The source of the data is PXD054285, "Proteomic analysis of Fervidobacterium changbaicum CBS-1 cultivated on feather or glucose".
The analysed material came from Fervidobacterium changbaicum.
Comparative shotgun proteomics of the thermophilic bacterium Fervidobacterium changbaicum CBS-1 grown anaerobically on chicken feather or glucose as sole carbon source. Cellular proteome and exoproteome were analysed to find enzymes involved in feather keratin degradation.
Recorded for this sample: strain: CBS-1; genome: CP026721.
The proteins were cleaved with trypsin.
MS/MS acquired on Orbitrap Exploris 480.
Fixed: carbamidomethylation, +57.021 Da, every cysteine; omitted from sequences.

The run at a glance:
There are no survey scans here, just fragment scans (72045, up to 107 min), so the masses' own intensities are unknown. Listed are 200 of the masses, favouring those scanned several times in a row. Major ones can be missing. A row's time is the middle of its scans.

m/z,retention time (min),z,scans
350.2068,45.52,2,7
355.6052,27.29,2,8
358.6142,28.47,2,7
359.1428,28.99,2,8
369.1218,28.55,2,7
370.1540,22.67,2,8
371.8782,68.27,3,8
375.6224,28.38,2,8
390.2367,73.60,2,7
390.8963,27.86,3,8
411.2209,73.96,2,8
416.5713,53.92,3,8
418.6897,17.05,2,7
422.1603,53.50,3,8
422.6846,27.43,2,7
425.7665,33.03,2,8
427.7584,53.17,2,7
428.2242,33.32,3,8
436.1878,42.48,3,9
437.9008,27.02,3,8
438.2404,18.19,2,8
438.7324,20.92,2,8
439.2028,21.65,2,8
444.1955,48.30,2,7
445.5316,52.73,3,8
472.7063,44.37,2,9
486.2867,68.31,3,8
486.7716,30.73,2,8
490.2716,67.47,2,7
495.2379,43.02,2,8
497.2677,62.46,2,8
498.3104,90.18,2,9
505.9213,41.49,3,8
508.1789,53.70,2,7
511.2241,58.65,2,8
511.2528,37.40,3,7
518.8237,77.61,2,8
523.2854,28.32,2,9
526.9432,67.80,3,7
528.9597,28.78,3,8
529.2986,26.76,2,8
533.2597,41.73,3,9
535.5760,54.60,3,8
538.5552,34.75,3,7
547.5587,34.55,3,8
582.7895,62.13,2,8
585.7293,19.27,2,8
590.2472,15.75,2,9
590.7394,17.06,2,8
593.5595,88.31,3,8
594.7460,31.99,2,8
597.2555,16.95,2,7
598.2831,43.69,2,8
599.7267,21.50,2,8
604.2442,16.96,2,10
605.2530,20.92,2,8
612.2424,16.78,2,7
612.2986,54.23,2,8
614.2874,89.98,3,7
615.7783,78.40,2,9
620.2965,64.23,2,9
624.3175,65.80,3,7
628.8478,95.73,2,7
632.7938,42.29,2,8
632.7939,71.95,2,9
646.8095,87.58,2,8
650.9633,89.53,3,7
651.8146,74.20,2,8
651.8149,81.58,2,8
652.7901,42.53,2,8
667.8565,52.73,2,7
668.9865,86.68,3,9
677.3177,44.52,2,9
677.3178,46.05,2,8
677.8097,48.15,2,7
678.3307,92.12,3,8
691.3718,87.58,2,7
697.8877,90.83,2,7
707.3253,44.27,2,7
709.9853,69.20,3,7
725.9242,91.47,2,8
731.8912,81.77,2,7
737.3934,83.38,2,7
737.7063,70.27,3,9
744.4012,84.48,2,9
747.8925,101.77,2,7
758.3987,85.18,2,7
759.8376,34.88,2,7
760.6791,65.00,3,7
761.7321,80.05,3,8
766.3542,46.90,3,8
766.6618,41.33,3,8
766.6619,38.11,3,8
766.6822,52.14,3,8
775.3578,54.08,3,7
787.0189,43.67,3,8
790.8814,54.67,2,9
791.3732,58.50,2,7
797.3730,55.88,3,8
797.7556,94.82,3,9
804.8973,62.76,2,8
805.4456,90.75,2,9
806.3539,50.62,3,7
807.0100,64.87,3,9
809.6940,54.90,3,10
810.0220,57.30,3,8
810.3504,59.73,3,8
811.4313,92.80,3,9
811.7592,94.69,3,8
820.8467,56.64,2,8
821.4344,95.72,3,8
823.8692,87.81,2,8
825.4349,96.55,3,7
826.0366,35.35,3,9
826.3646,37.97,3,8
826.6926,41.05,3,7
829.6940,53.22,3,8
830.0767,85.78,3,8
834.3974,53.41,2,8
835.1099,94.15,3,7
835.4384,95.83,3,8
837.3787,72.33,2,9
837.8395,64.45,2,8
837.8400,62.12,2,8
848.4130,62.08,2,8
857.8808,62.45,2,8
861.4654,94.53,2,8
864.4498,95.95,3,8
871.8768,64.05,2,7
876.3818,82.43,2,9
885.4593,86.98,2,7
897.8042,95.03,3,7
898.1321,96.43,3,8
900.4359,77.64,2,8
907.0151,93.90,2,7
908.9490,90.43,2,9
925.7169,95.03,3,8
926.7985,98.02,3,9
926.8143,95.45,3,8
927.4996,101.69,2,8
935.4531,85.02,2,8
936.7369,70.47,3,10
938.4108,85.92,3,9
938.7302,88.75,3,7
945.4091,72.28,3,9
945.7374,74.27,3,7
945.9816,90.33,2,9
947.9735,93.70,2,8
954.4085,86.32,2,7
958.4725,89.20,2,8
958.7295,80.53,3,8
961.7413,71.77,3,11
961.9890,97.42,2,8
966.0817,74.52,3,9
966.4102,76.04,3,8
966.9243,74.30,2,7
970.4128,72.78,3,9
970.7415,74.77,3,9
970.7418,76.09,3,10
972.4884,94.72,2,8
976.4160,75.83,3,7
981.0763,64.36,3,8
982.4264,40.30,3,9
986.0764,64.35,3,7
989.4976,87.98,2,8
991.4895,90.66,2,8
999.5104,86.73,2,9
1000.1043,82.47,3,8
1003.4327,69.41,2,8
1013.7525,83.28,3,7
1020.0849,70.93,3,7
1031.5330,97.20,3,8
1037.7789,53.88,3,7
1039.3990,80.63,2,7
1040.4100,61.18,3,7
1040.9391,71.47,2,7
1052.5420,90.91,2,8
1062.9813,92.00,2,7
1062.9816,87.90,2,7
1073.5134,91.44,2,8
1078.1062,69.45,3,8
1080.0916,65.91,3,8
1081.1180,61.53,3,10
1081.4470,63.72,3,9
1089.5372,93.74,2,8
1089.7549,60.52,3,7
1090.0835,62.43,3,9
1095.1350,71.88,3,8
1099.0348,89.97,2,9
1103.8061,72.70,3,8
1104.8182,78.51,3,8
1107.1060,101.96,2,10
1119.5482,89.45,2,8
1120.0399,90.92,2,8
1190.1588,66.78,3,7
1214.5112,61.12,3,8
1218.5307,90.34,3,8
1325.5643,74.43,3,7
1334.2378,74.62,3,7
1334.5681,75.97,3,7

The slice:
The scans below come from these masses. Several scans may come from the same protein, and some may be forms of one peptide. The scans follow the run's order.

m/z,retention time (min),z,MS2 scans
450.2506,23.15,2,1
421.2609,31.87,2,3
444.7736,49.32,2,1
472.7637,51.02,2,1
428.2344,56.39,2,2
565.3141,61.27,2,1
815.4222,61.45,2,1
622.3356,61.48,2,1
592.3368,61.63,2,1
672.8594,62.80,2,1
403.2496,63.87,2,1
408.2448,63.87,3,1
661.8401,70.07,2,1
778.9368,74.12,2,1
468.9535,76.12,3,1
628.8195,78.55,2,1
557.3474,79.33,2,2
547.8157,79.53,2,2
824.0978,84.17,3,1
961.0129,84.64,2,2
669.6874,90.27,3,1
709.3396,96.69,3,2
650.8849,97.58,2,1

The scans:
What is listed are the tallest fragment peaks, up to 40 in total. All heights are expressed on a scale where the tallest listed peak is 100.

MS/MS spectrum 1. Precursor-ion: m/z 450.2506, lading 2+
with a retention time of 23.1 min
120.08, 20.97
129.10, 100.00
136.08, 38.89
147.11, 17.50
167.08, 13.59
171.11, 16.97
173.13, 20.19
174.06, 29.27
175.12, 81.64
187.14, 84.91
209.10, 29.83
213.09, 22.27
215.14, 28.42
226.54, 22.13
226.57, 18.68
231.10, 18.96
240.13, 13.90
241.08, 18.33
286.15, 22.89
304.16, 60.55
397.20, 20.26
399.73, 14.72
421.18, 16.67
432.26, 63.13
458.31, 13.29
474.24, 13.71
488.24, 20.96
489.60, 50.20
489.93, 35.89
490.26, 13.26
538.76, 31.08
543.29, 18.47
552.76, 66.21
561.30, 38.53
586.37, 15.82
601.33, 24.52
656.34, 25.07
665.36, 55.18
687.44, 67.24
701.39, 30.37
Candidate: TPDQVIAR - highly likely, 90%
From: HD domain-containing protein (CBS1_06940, A0ABX5QSX3)
Fragment assignments:
171.11  a2
175.12  y1
399.73  y7++
458.31  y4
586.37  y5
701.39  y6

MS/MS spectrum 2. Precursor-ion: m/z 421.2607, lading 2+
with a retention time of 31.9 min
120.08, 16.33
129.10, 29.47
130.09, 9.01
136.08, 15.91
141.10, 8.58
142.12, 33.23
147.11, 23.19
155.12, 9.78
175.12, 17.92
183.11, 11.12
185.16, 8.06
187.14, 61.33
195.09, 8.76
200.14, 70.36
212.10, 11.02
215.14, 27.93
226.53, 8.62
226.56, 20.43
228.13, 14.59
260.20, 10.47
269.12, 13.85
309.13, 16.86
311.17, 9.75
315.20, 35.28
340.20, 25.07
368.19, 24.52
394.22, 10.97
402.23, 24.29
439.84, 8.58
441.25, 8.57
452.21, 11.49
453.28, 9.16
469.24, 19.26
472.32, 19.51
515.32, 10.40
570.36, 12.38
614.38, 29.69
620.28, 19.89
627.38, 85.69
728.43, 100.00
Candidate: NIVISPAK - highly likely, 90%
From: DUF5723 domain-containing protein (CBS1_07085, A0ABX5QSX5)
Fragment assignments:
129.10  y1-H2O
130.09  y1-NH3
147.11  y1
200.14  a2
228.13  b2
315.20  y3
402.23  y4
515.32  y5
614.38  y6

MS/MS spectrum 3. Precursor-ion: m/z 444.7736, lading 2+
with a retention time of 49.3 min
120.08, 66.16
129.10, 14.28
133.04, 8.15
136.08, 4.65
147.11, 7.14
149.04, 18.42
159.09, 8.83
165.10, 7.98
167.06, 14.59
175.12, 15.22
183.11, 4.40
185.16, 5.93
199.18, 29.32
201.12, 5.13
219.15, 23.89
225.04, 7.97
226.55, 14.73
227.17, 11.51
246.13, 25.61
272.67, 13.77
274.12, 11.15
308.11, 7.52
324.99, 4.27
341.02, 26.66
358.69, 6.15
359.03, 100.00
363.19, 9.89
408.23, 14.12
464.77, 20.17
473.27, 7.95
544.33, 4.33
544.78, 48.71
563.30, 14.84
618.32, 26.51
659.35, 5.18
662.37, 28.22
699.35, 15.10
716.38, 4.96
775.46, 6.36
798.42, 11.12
Candidate: LLVSISEK - highly likely, 85%
From: HD domain-containing protein (CBS1_06940, A0ABX5QSX3)
Fragment assignments:
129.10  y1-H2O
147.11  y1
199.18  a2
227.17  b2
363.19  y3
563.30  y5
662.37  y6

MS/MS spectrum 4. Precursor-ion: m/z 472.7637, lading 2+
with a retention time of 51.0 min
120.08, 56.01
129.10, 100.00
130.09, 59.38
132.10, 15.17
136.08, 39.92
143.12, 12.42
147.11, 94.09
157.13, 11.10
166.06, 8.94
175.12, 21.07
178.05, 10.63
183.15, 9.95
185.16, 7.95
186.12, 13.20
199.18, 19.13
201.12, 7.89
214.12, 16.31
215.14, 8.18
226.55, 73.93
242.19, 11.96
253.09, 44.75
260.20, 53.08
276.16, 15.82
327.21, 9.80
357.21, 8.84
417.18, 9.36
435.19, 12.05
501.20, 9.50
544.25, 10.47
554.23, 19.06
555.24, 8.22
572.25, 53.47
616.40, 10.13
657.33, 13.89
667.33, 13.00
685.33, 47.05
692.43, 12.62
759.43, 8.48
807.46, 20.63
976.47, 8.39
Candidate: HDFTALLK - almost certain, 99%
From: DUF5723 domain-containing protein (CBS1_07085, A0ABX5QSX5)
Fragment assignments:
120.08  Imm-F
129.10  y1-H2O
130.09  y1-NH3
147.11  y1
242.19  y2-H2O
253.09  b2
260.20  y2
435.19  int DFTA
501.20  b4
544.25  a5
554.23  b5-H2O
572.25  b5
657.33  a6
685.33  b6
692.43  y6
807.46  y7

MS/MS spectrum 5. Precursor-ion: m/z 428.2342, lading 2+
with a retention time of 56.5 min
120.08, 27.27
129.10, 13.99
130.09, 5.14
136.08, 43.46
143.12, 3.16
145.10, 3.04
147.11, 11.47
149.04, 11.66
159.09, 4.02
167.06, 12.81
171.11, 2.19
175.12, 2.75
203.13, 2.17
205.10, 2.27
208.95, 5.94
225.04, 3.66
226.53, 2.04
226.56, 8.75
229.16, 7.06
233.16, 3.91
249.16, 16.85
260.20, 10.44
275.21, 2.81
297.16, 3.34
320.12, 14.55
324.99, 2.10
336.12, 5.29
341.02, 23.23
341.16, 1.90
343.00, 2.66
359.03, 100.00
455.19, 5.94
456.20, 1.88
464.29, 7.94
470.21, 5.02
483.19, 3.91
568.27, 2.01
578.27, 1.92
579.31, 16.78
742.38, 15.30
Candidate: LYDGFIK - almost certain, 99%
From: HD domain-containing protein (CBS1_06940, A0ABX5QSX3)
Fragment assignments:
120.08  Imm-F
129.10  y1-H2O
130.09  y1-NH3
136.08  Imm-Y
147.11  y1
249.16  a2
260.20  y2
320.12  int DGF
336.12  int YDG
464.29  y4
483.19  int YDGF
579.31  y5
742.38  y6

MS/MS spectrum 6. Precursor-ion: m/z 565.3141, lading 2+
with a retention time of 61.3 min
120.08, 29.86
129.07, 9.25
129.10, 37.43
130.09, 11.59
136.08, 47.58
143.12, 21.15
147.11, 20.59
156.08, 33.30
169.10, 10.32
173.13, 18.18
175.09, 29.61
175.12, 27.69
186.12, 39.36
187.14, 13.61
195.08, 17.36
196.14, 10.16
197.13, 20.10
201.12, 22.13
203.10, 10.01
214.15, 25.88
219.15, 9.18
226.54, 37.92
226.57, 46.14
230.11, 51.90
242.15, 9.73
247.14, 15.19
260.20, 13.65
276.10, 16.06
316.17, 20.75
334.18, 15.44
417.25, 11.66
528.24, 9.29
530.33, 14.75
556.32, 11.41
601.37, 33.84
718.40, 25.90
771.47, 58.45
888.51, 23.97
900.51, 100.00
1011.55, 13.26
Candidate: TQEGLALLER - almost certain, 99%
From: PpiC domain-containing protein (CBS1_08220, A0ABX5QU95)
Fragment assignments:
175.12  y1
230.11  b2
242.15  int GLA
417.25  y3
530.33  y4
601.37  y5
771.47  y7
900.51  y8
1011.55  y9-NH3

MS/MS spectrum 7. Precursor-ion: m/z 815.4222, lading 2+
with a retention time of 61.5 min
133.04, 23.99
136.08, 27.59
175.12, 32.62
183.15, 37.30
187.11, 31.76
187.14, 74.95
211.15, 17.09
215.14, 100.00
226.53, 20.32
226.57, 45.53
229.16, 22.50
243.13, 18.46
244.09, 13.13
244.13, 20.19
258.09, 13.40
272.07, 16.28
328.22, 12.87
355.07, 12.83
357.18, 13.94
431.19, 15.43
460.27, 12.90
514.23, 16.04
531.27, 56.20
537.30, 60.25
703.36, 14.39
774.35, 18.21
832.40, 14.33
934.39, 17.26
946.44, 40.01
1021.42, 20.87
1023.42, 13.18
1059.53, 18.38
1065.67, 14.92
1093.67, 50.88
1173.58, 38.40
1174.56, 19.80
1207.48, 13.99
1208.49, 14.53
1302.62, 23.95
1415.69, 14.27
Candidate: TLIENLNENEALEK - almost certain, 99%
From: HD domain-containing protein (CBS1_06940, A0ABX5QSX3)
Fragment assignments:
187.14  a2
215.14  b2
328.22  b3
357.18  int IEN
460.27  y4
703.36  y6
832.40  y7
946.44  y8
1059.53  y9
1173.58  y10
1302.62  y11
1415.69  y12

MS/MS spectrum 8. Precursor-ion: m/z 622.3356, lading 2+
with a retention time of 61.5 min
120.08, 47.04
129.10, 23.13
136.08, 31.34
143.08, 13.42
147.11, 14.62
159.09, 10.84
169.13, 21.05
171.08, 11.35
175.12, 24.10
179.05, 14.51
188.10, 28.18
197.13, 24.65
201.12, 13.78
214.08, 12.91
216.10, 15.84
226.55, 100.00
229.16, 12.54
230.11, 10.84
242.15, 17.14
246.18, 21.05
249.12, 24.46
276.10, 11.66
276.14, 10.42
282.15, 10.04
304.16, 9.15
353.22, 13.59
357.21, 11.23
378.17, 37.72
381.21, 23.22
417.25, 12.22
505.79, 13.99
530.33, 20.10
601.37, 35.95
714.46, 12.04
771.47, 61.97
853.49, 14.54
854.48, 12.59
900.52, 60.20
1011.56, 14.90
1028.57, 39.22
Compared with scan 6, this peptide measures about 114.04 Da heavier. The peaks in common include that scan's y1, y3, y4, y5, y7 and y8.
Candidate: NTQEGLALLER - almost certain, 99%
From: PpiC domain-containing protein (CBS1_08220, A0ABX5QU95)
Fragment assignments:
175.12  y1
188.10  a2
216.10  b2
242.15  int GLA
304.16  y2
417.25  y3
505.79  y9-H2O++
530.33  y4
601.37  y5
771.47  y7
900.52  y8
1011.56  y9-NH3
1028.57  y9

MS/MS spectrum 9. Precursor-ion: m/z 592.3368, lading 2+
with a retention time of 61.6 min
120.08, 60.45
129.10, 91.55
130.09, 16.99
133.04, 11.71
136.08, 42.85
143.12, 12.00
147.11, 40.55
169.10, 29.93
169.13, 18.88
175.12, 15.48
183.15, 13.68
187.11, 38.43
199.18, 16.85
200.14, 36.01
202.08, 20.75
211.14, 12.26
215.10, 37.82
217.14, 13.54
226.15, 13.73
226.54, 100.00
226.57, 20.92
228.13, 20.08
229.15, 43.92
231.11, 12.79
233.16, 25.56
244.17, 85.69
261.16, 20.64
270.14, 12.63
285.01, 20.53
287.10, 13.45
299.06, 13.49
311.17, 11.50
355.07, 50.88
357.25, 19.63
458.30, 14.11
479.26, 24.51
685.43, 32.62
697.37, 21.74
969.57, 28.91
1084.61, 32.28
Candidate: VDGNINLTLPK - almost certain, 99%
From: DUF5723 domain-containing protein (CBS1_07085, A0ABX5QSX5)
Fragment assignments:
129.10  y1-H2O
130.09  y1-NH3
147.11  y1
187.11  a2
215.10  b2
226.15  y2-H2O
244.17  y2
287.10  int DGN
357.25  y3
458.30  y4
685.43  y6
969.57  y9
1084.61  y10

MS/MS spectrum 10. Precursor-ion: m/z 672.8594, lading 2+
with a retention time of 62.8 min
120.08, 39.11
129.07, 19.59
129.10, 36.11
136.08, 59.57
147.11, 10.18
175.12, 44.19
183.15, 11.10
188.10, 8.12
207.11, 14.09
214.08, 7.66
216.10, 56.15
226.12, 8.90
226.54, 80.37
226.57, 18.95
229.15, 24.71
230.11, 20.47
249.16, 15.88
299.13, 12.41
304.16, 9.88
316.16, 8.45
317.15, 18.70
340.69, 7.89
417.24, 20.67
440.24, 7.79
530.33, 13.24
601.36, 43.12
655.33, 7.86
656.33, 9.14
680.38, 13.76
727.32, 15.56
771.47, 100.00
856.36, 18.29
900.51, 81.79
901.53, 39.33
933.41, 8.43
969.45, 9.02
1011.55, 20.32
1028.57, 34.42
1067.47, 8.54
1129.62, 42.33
Relative to scan 8, this peptide measures about 101.05 Da heavier. Recurring here: that scan's y1, y2, y3, y4, y5, y7, y8 and y9. Moved by the same mass: that scan's b2 to 317.15 (b3 here).
Candidate: TNTQEGLALLER - almost certain, 99%
From: PpiC domain-containing protein (CBS1_08220, A0ABX5QU95)
Fragment assignments:
175.12  y1
188.10  a2
216.10  b2
230.11  int TQ
299.13  b3-H2O
304.16  y2
317.15  b3
417.24  y3
530.33  y4
601.36  y5
727.32  b7-NH3
771.47  y7
900.51  y8
1011.55  y9-NH3
1028.57  y9
1129.62  y10

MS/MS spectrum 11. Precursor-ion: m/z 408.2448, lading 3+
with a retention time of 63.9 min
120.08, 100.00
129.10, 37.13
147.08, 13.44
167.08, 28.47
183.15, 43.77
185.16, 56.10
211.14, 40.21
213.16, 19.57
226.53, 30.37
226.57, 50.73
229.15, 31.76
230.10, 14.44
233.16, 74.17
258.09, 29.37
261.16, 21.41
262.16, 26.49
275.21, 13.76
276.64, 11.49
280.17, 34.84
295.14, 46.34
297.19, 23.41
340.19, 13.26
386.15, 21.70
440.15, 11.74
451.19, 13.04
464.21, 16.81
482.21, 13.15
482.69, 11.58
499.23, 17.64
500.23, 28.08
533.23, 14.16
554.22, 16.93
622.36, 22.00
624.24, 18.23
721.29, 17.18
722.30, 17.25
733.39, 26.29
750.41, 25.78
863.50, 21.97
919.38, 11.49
Candidate: VLFIQFAEKK - almost certain, 99%
From: PpiC domain-containing protein (CBS1_08220, A0ABX5QU95)
Fragment assignments:
120.08  Imm-F
129.10  y1-H2O
185.16  a2
213.16  b2
275.21  y2
622.36  y5
733.39  y6-NH3
750.41  y6
863.50  y7

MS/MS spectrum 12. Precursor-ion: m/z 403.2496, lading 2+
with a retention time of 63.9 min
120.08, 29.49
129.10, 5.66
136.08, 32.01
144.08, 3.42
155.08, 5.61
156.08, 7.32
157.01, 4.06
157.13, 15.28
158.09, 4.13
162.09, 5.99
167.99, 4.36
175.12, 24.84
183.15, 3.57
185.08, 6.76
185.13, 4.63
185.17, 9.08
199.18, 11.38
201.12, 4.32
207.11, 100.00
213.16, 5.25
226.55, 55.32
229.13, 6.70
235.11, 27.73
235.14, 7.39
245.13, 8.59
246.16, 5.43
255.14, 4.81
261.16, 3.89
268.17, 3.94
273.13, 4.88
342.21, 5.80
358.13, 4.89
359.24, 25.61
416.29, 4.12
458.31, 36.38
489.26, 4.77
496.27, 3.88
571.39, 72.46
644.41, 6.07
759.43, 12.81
Candidate: SFLVLAR - almost certain, 99%
From: PPIC-type PPIASE domain-containing protein (CBS1_04915, A0ABX5QRN3)
Fragment assignments:
120.08  Imm-F
157.13  int LA-CO
158.09  y1-NH3
175.12  y1
185.13  int LA
185.17  int LV-CO
207.11  a2
213.16  int LV
229.13  y2-NH3
235.11  b2
246.16  y2
261.16  int FL
342.21  y3-NH3
359.24  y3
458.31  y4
571.39  y5

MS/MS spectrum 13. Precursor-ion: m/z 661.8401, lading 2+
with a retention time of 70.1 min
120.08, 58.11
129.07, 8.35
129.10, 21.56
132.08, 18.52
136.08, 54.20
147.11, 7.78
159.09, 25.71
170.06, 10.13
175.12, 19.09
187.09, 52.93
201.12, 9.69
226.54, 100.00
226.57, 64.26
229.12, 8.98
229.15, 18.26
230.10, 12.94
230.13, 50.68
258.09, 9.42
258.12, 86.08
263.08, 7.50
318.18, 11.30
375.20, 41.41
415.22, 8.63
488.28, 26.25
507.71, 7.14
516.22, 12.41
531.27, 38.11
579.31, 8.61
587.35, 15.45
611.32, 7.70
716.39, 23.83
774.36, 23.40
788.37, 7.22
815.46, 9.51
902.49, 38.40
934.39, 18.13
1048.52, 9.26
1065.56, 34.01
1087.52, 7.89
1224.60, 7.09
Candidate: AWYSVEVIGNGK - almost certain, 99%
From: DUF5723 domain-containing protein (CBS1_07085, A0ABX5QSX5)
Fragment assignments:
129.10  y1-H2O
136.08  Imm-Y
147.11  y1
159.09  Imm-W
201.12  int VE-CO
229.12  int VE
230.13  a2
258.12  b2
318.18  y3
375.20  y4
415.22  int SVEV
488.28  y5
587.35  y6
716.39  y7
815.46  y8
902.49  y9
1065.56  y10

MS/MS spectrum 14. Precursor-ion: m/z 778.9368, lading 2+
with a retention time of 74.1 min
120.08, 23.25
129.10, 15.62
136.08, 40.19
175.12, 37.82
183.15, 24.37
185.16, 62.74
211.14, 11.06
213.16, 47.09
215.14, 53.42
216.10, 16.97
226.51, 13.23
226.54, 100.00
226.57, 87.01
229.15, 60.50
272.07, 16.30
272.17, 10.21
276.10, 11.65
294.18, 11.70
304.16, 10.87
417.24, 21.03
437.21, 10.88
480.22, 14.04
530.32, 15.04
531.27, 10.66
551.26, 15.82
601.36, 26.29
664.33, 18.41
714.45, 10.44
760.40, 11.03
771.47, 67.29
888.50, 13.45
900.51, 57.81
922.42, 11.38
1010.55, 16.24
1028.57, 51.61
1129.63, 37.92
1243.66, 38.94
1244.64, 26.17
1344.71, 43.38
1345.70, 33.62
Compared with scan 10, the neutral mass is about 212.15 Da heavier. The peaks in common include that scan's y2, y3, y4, y5, y7, y8, y9 and y10.
Candidate: VLTNTQEGLALLER - almost certain, 99%
From: PpiC domain-containing protein (CBS1_08220, A0ABX5QU95)
Fragment assignments:
175.12  y1
185.16  a2
213.16  b2
215.14  int LT
216.10  int TN
304.16  y2
417.24  y3
530.32  y4
601.36  y5
714.45  y6
771.47  y7
900.51  y8
1010.55  y9-H2O
1028.57  y9
1129.63  y10
1243.66  y11
1344.71  y12

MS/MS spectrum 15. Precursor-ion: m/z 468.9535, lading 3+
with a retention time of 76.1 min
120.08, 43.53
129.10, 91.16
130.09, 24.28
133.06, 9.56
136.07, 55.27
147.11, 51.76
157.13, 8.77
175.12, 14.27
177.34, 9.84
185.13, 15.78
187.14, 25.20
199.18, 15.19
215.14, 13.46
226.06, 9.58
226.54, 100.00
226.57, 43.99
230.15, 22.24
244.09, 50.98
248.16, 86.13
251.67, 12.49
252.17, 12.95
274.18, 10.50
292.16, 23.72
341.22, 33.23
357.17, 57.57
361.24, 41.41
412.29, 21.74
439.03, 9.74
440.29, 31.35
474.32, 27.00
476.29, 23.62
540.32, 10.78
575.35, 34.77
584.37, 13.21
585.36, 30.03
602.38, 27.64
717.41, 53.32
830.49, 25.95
Candidate: YKLAVLDQLITK - almost certain, 99%
From: PpiC domain-containing protein (CBS1_08220, A0ABX5QU95)
Fragment assignments:
129.10  y1-H2O
130.09  y1-NH3
136.07  Imm-Y
147.11  y1
185.13  int LA
187.14  int IT-CO
215.14  int IT
230.15  y2-H2O
244.09  int DQ
248.16  y2
292.16  b2
357.17  int LDQ
361.24  y3
412.29  int KLAV
474.32  y4
476.29  b4
575.35  b5
584.37  y5-H2O
585.36  y5-NH3
602.38  y5
717.41  y6
830.49  y7

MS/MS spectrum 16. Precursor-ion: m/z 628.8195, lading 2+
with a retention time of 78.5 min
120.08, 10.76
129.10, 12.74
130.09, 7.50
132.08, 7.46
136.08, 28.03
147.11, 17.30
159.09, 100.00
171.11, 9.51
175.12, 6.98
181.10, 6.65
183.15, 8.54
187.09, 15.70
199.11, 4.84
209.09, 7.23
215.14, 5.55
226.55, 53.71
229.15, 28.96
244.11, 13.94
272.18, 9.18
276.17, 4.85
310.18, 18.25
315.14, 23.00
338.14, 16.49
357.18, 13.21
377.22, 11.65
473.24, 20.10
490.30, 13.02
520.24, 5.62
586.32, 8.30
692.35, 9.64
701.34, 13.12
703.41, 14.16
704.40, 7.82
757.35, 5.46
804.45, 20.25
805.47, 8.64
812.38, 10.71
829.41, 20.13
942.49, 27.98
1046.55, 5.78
Candidate: AGWLQDIYYK - almost certain, 99%
From: HD domain-containing protein (CBS1_06940, A0ABX5QSX3)
Fragment assignments:
129.10  y1-H2O
130.09  y1-NH3
136.08  Imm-Y
147.11  y1
159.09  Imm-W
244.11  int GW
310.18  y2
315.14  b3
357.18  int LQD
473.24  y3
520.24  int QDIY
586.32  y4
701.34  y5
812.38  y6-NH3
829.41  y6
942.49  y7

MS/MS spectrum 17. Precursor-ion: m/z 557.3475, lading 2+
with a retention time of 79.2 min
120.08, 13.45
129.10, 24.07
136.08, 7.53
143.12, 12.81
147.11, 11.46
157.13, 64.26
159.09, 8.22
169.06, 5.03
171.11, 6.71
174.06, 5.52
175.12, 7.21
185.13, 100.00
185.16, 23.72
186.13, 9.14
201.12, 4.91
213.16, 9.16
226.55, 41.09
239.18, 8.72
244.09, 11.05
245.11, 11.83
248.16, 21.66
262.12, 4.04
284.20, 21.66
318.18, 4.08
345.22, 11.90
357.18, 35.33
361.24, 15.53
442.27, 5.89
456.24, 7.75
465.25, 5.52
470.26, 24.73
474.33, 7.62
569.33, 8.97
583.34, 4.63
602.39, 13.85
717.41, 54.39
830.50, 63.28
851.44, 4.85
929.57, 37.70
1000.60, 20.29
Against scan 15, the neutral mass is about 291.16 Da lighter. Shared peaks include scan 15's y1, y2, y3, y4, y5, y6 and y7. Moved by the same mass: scan 15's b4 to 185.13 (b2 here), b5 to 284.20 (b3 here).
Candidate: LAVLDQLITK - almost certain, 99%
From: PpiC domain-containing protein (CBS1_08220, A0ABX5QU95)
Fragment assignments:
129.10  y1-H2O
143.12  int AV-CO
147.11  y1
157.13  a2
171.11  int AV
185.13  b2
185.16  int VL-CO
213.16  int VL
244.09  int DQ
248.16  y2
284.20  b3
357.18  int LDQ
361.24  y3
456.24  int VLDQ
470.26  int LDQL
474.33  y4
602.39  y5
717.41  y6
830.50  y7
929.57  y8
1000.60  y9

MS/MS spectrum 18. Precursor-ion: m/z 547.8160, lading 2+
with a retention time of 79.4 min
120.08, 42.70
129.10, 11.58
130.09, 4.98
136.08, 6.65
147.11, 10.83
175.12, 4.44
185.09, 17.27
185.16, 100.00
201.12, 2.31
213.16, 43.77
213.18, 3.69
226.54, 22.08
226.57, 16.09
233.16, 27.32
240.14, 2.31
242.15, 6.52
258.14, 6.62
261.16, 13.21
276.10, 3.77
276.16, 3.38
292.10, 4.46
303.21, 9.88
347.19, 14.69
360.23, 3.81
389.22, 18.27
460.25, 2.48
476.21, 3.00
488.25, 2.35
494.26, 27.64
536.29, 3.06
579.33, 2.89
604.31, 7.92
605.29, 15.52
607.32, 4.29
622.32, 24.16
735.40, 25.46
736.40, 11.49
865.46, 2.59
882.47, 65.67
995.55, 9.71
Against scan 11, this peptide measures about 128.10 Da lighter. Recurring here: scan 11's b2. Shifted by that mass: that scan's y2 to 147.11 (y1 here), y5 to 494.26 (y4 here), y6 to 622.32 (y5 here), y7 to 735.40 (y6 here).
Candidate: VLFIQFAEK - almost certain, 99%
From: PpiC domain-containing protein (CBS1_08220, A0ABX5QU95)
Fragment assignments:
120.08  Imm-F
129.10  y1-H2O
130.09  y1-NH3
147.11  y1
185.16  a2
213.16  b2
233.16  int LF-CO
242.15  int IQ
258.14  y2-H2O
261.16  int LF
276.16  y2
347.19  y3
360.23  b3
389.22  int FIQ
460.25  int IQFA
476.21  int QFAE
494.26  y4
536.29  int FIQF
604.31  y5-H2O
605.29  y5-NH3
622.32  y5
735.40  y6
882.47  y7
995.55  y8

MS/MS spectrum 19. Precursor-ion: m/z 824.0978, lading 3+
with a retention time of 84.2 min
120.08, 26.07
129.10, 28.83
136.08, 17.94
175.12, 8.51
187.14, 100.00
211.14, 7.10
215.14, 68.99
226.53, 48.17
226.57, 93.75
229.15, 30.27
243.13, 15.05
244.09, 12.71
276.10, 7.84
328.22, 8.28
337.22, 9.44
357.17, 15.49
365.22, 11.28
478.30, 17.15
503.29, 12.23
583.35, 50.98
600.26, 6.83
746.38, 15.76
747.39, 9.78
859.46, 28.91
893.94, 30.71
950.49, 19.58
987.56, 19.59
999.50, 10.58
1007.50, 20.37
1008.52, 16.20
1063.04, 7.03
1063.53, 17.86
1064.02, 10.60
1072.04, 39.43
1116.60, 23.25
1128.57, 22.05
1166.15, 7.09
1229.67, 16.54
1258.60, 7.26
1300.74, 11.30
Relative to scan 7, the neutral mass is about 840.44 Da heavier. Shared peaks include scan 7's b2 and b3. Moved by the same mass: that scan's y4 to 1300.74 (y11 here).
Candidate: TLIENLNENEALEKINEQLSR - almost certain, 99%
From: HD domain-containing protein (CBS1_06940, A0ABX5QSX3)
Fragment assignments:
175.12  y1
187.14  a2
215.14  b2
243.13  int IE
244.09  int EN
328.22  b3
357.17  int IEN
503.29  y4
746.38  y6
859.46  y7
893.94  y15++
950.49  y16++
987.56  y8
1007.50  y17++
1063.04  y18-H2O++
1063.53  y18-NH3++
1072.04  y18++
1116.60  y9
1128.57  y19++
1229.67  y10
1300.74  y11

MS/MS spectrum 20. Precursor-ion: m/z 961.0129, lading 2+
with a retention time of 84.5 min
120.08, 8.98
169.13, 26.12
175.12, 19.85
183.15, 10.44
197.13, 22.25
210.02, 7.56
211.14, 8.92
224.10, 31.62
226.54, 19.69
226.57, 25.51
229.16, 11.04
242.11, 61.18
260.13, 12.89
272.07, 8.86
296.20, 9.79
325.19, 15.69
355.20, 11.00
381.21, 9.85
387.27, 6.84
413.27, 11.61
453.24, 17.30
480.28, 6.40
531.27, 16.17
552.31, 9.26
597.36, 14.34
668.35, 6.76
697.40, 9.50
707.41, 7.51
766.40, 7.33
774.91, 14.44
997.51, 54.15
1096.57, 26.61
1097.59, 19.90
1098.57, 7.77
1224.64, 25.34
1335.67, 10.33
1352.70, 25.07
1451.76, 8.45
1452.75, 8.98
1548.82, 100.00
Candidate: GTTLPVQQVGNEFYVIR - almost certain, 99%
From: PpiC domain-containing protein (CBS1_08220, A0ABX5QU95)
Fragment assignments:
120.08  Imm-F
169.13  int PV-CO
175.12  y1
183.15  int LP-CO
197.13  int PV
211.14  int LP
242.11  b3-H2O
260.13  b3
325.19  int PVQ
355.20  b4-H2O
387.27  y3
453.24  int PVQQ
552.31  int PVQQV
668.35  y11-NH3++
697.40  b7
766.40  y13-NH3++
774.91  y13++
997.51  y8
1096.57  y9
1224.64  b12
1335.67  y11-NH3
1352.70  y11
1451.76  y12
1548.82  y13

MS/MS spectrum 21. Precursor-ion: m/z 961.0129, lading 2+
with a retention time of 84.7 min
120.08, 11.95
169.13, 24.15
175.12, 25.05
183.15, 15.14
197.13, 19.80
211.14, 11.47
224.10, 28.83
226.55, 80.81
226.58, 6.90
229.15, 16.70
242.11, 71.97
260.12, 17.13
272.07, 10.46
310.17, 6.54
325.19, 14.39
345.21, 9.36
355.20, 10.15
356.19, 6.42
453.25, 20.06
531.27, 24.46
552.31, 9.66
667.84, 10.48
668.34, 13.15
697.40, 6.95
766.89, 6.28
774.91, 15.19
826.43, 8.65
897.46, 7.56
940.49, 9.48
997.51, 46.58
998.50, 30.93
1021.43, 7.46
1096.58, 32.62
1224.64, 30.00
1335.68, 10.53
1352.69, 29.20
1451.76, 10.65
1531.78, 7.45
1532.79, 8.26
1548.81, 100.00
The same precursor as scan 20 and at about the same time. Recurring here: that scan's b7, y1, y8, y9, y11, y12, y13 and y13++.
Candidate: GTTLPVQQVGNEFYVIR - almost certain, 99%
From: PpiC domain-containing protein (CBS1_08220, A0ABX5QU95)
Fragment assignments:
120.08  Imm-F
169.13  int PV-CO
175.12  y1
183.15  int LP-CO
197.13  int PV
211.14  int LP
242.11  b3-H2O
260.12  b3
325.19  int PVQ
355.20  b4-H2O
356.19  int VQQ
453.25  int PVQQ
667.84  y11-H2O++
668.34  y11-NH3++
697.40  b7
774.91  y13++
826.43  y6
940.49  y7
997.51  y8
1096.58  y9
1335.68  y11-NH3
1352.69  y11
1451.76  y12
1531.78  y13-NH3
1548.81  y13

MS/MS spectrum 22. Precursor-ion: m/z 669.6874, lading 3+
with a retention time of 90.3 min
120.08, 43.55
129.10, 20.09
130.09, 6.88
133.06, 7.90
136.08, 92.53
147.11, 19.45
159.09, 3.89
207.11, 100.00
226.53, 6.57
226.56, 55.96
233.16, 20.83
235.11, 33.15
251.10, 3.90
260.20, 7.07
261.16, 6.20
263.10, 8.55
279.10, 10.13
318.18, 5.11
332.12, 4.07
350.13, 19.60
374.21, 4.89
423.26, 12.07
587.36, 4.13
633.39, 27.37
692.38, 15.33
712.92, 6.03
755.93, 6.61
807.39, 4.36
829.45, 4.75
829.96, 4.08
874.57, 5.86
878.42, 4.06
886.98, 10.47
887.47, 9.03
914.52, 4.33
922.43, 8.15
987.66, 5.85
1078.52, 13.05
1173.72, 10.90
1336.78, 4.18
Candidate: AYDFSSYGEIKIPIYLK - almost certain, 99%
From: HD domain-containing protein (CBS1_06940, A0ABX5QSX3)
Fragment assignments:
120.08  Imm-F
129.10  y1-H2O
130.09  y1-NH3
136.08  Imm-Y
147.11  y1
207.11  a2
235.11  b2
251.10  int SY
260.20  y2
263.10  int DF
279.10  int YD
332.12  b3-H2O
350.13  b3
374.21  int PIY
423.26  y3
587.36  y10++
633.39  y5
755.93  y13++
874.57  y7
886.98  y15++
987.66  y8
1173.72  y10
1336.78  y11
Probable co-eluting peptide: LFGVDDPWYVK, charge 2, m/z 669.84; its peaks: b2 261.16, b3 318.18, y5 692.38, y7 922.43, y9 1078.52

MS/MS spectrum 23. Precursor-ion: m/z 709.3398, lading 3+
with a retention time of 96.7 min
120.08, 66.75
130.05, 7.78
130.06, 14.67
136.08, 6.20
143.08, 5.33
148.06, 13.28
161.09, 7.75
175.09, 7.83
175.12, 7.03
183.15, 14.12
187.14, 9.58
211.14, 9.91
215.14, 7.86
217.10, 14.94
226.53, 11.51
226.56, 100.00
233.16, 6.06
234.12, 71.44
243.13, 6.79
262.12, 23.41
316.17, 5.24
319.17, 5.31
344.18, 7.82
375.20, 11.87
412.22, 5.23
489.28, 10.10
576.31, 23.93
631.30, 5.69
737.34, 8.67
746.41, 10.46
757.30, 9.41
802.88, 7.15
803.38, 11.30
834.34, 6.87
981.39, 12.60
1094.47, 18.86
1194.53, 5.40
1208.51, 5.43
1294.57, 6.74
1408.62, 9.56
Candidate: NFLETLNTVISHHDDELE - highly likely, 90%
From: HD domain-containing protein (CBS1_06940, A0ABX5QSX3)
Fragment assignments:
120.08  Imm-F
130.05  y1-H2O
148.06  y1
187.14  int TL-CO
215.14  int TL
234.12  a2
243.13  y2-H2O
262.12  b2
344.18  int LET
375.20  b3
757.30  y6
802.88  b14-NH3++
803.38  y14-NH3++
981.39  y8
1094.47  y9
1294.57  y11
1408.62  y12

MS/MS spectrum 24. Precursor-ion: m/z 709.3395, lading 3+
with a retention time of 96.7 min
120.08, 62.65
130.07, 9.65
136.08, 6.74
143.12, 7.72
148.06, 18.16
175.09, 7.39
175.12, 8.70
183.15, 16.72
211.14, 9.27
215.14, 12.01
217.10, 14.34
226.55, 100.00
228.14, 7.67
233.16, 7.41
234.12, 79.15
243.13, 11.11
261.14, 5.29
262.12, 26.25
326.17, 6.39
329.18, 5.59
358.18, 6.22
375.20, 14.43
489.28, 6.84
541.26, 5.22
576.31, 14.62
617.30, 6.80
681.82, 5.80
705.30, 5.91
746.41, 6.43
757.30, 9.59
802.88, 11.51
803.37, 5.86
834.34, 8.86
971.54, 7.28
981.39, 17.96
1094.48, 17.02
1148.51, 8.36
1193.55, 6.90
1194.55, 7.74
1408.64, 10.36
The same precursor as scan 23 and at about the same time. Shared peaks include that scan's b2, b3, y1, y6, y8, y9 and y12.
Candidate: NFLETLNTVISHHDDELE - almost certain, 99%
From: HD domain-containing protein (CBS1_06940, A0ABX5QSX3)
Fragment assignments:
120.08  Imm-F
148.06  y1
215.14  int TL
228.14  int LN
234.12  a2
243.13  y2-H2O
261.14  y2
262.12  b2
329.18  int TLN
358.18  b3-NH3
375.20  b3
757.30  y6
802.88  b14-NH3++
803.37  y14-NH3++
981.39  y8
1094.48  y9
1193.55  y10
1194.55  y10 13C
1408.64  y12

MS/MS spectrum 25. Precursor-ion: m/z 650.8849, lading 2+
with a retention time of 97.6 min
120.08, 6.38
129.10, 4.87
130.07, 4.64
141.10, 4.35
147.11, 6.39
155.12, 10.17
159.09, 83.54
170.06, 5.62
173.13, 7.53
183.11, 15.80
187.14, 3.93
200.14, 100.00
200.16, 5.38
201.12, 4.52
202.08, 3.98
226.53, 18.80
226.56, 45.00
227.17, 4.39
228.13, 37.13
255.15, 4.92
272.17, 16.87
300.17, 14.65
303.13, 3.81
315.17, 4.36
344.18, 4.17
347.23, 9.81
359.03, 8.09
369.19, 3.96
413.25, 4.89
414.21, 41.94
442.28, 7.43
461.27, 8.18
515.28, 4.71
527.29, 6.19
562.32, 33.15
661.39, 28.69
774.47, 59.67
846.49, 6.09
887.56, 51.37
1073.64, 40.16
Candidate: NLWLLVTNSIK - almost certain, 99%
From: PpiC domain-containing protein (CBS1_08220, A0ABX5QU95)
Fragment assignments:
129.10  y1-H2O
147.11  y1
159.09  Imm-W
173.13  int VT-CO
183.11  int VT-H2O
200.14  a2
201.12  int VT
202.08  int NS
227.17  int LL
228.13  b2
272.17  int LW-CO
300.17  int LW
303.13  int TNS
315.17  int VTN
347.23  y3
413.25  int LWL
414.21  b3
461.27  y4
527.29  b4
562.32  y5
661.39  y6
774.47  y7
887.56  y8
1073.64  y9

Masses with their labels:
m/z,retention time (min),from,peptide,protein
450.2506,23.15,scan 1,TPDQVIAR,HD domain-containing protein (A0ABX5QSX3)
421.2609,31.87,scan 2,NIVISPAK,DUF5723 domain-containing protein (A0ABX5QSX5)
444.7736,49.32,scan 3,LLVSISEK,HD domain-containing protein (A0ABX5QSX3)
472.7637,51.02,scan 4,HDFTALLK,DUF5723 domain-containing protein (A0ABX5QSX5)
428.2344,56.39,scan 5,LYDGFIK,HD domain-containing protein (A0ABX5QSX3)
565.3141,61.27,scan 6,TQEGLALLER,PpiC domain-containing protein (A0ABX5QU95)
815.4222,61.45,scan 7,TLIENLNENEALEK,HD domain-containing protein (A0ABX5QSX3)
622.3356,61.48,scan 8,NTQEGLALLER,PpiC domain-containing protein (A0ABX5QU95)
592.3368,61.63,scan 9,VDGNINLTLPK,DUF5723 domain-containing protein (A0ABX5QSX5)
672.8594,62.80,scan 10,TNTQEGLALLER,PpiC domain-containing protein (A0ABX5QU95)
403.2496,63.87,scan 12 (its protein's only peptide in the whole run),SFLVLAR,PPIC-type PPIASE domain-containing protein (A0ABX5QRN3) (rests on one peptide)
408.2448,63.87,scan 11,VLFIQFAEKK,PpiC domain-containing protein (A0ABX5QU95)
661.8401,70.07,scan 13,AWYSVEVIGNGK,DUF5723 domain-containing protein (A0ABX5QSX5)
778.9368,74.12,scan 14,VLTNTQEGLALLER,PpiC domain-containing protein (A0ABX5QU95)
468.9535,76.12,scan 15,YKLAVLDQLITK,PpiC domain-containing protein (A0ABX5QU95)
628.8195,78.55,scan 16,AGWLQDIYYK,HD domain-containing protein (A0ABX5QSX3)
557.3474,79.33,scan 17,LAVLDQLITK,PpiC domain-containing protein (A0ABX5QU95)
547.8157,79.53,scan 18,VLFIQFAEK,PpiC domain-containing protein (A0ABX5QU95)
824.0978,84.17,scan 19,TLIENLNENEALEKINEQLSR,HD domain-containing protein (A0ABX5QSX3)
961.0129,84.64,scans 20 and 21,GTTLPVQQVGNEFYVIR,PpiC domain-containing protein (A0ABX5QU95)
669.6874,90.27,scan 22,AYDFSSYGEIKIPIYLK,HD domain-containing protein (A0ABX5QSX3)
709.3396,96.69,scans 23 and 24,NFLETLNTVISHHDDELE,HD domain-containing protein (A0ABX5QSX3)
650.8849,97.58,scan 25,NLWLLVTNSIK,PpiC domain-containing protein (A0ABX5QU95)

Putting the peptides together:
- Scans 1, 3, 5, 7, 16, 19, 22, 23 and 24: 8 peptides of HD domain-containing protein (CBS1_06940, A0ABX5QSX3). These scans cover residues 55-72, 84-104, 192-198, 227-234, 243-269 and 383-390 of its 577 residues.
- Scans 2, 4, 9 and 13: 4 peptides of DUF5723 domain-containing protein (CBS1_07085, A0ABX5QSX5). These scans cover residues 39-46, 116-126 and 256-275 of its 409 residues.
- Scans 6, 8, 10, 11, 14, 15, 17, 18, 20, 21 and 25: 10 peptides of PpiC domain-containing protein (CBS1_08220, A0ABX5QU95). These scans cover residues 59-94 and 242-269 of its 327 residues.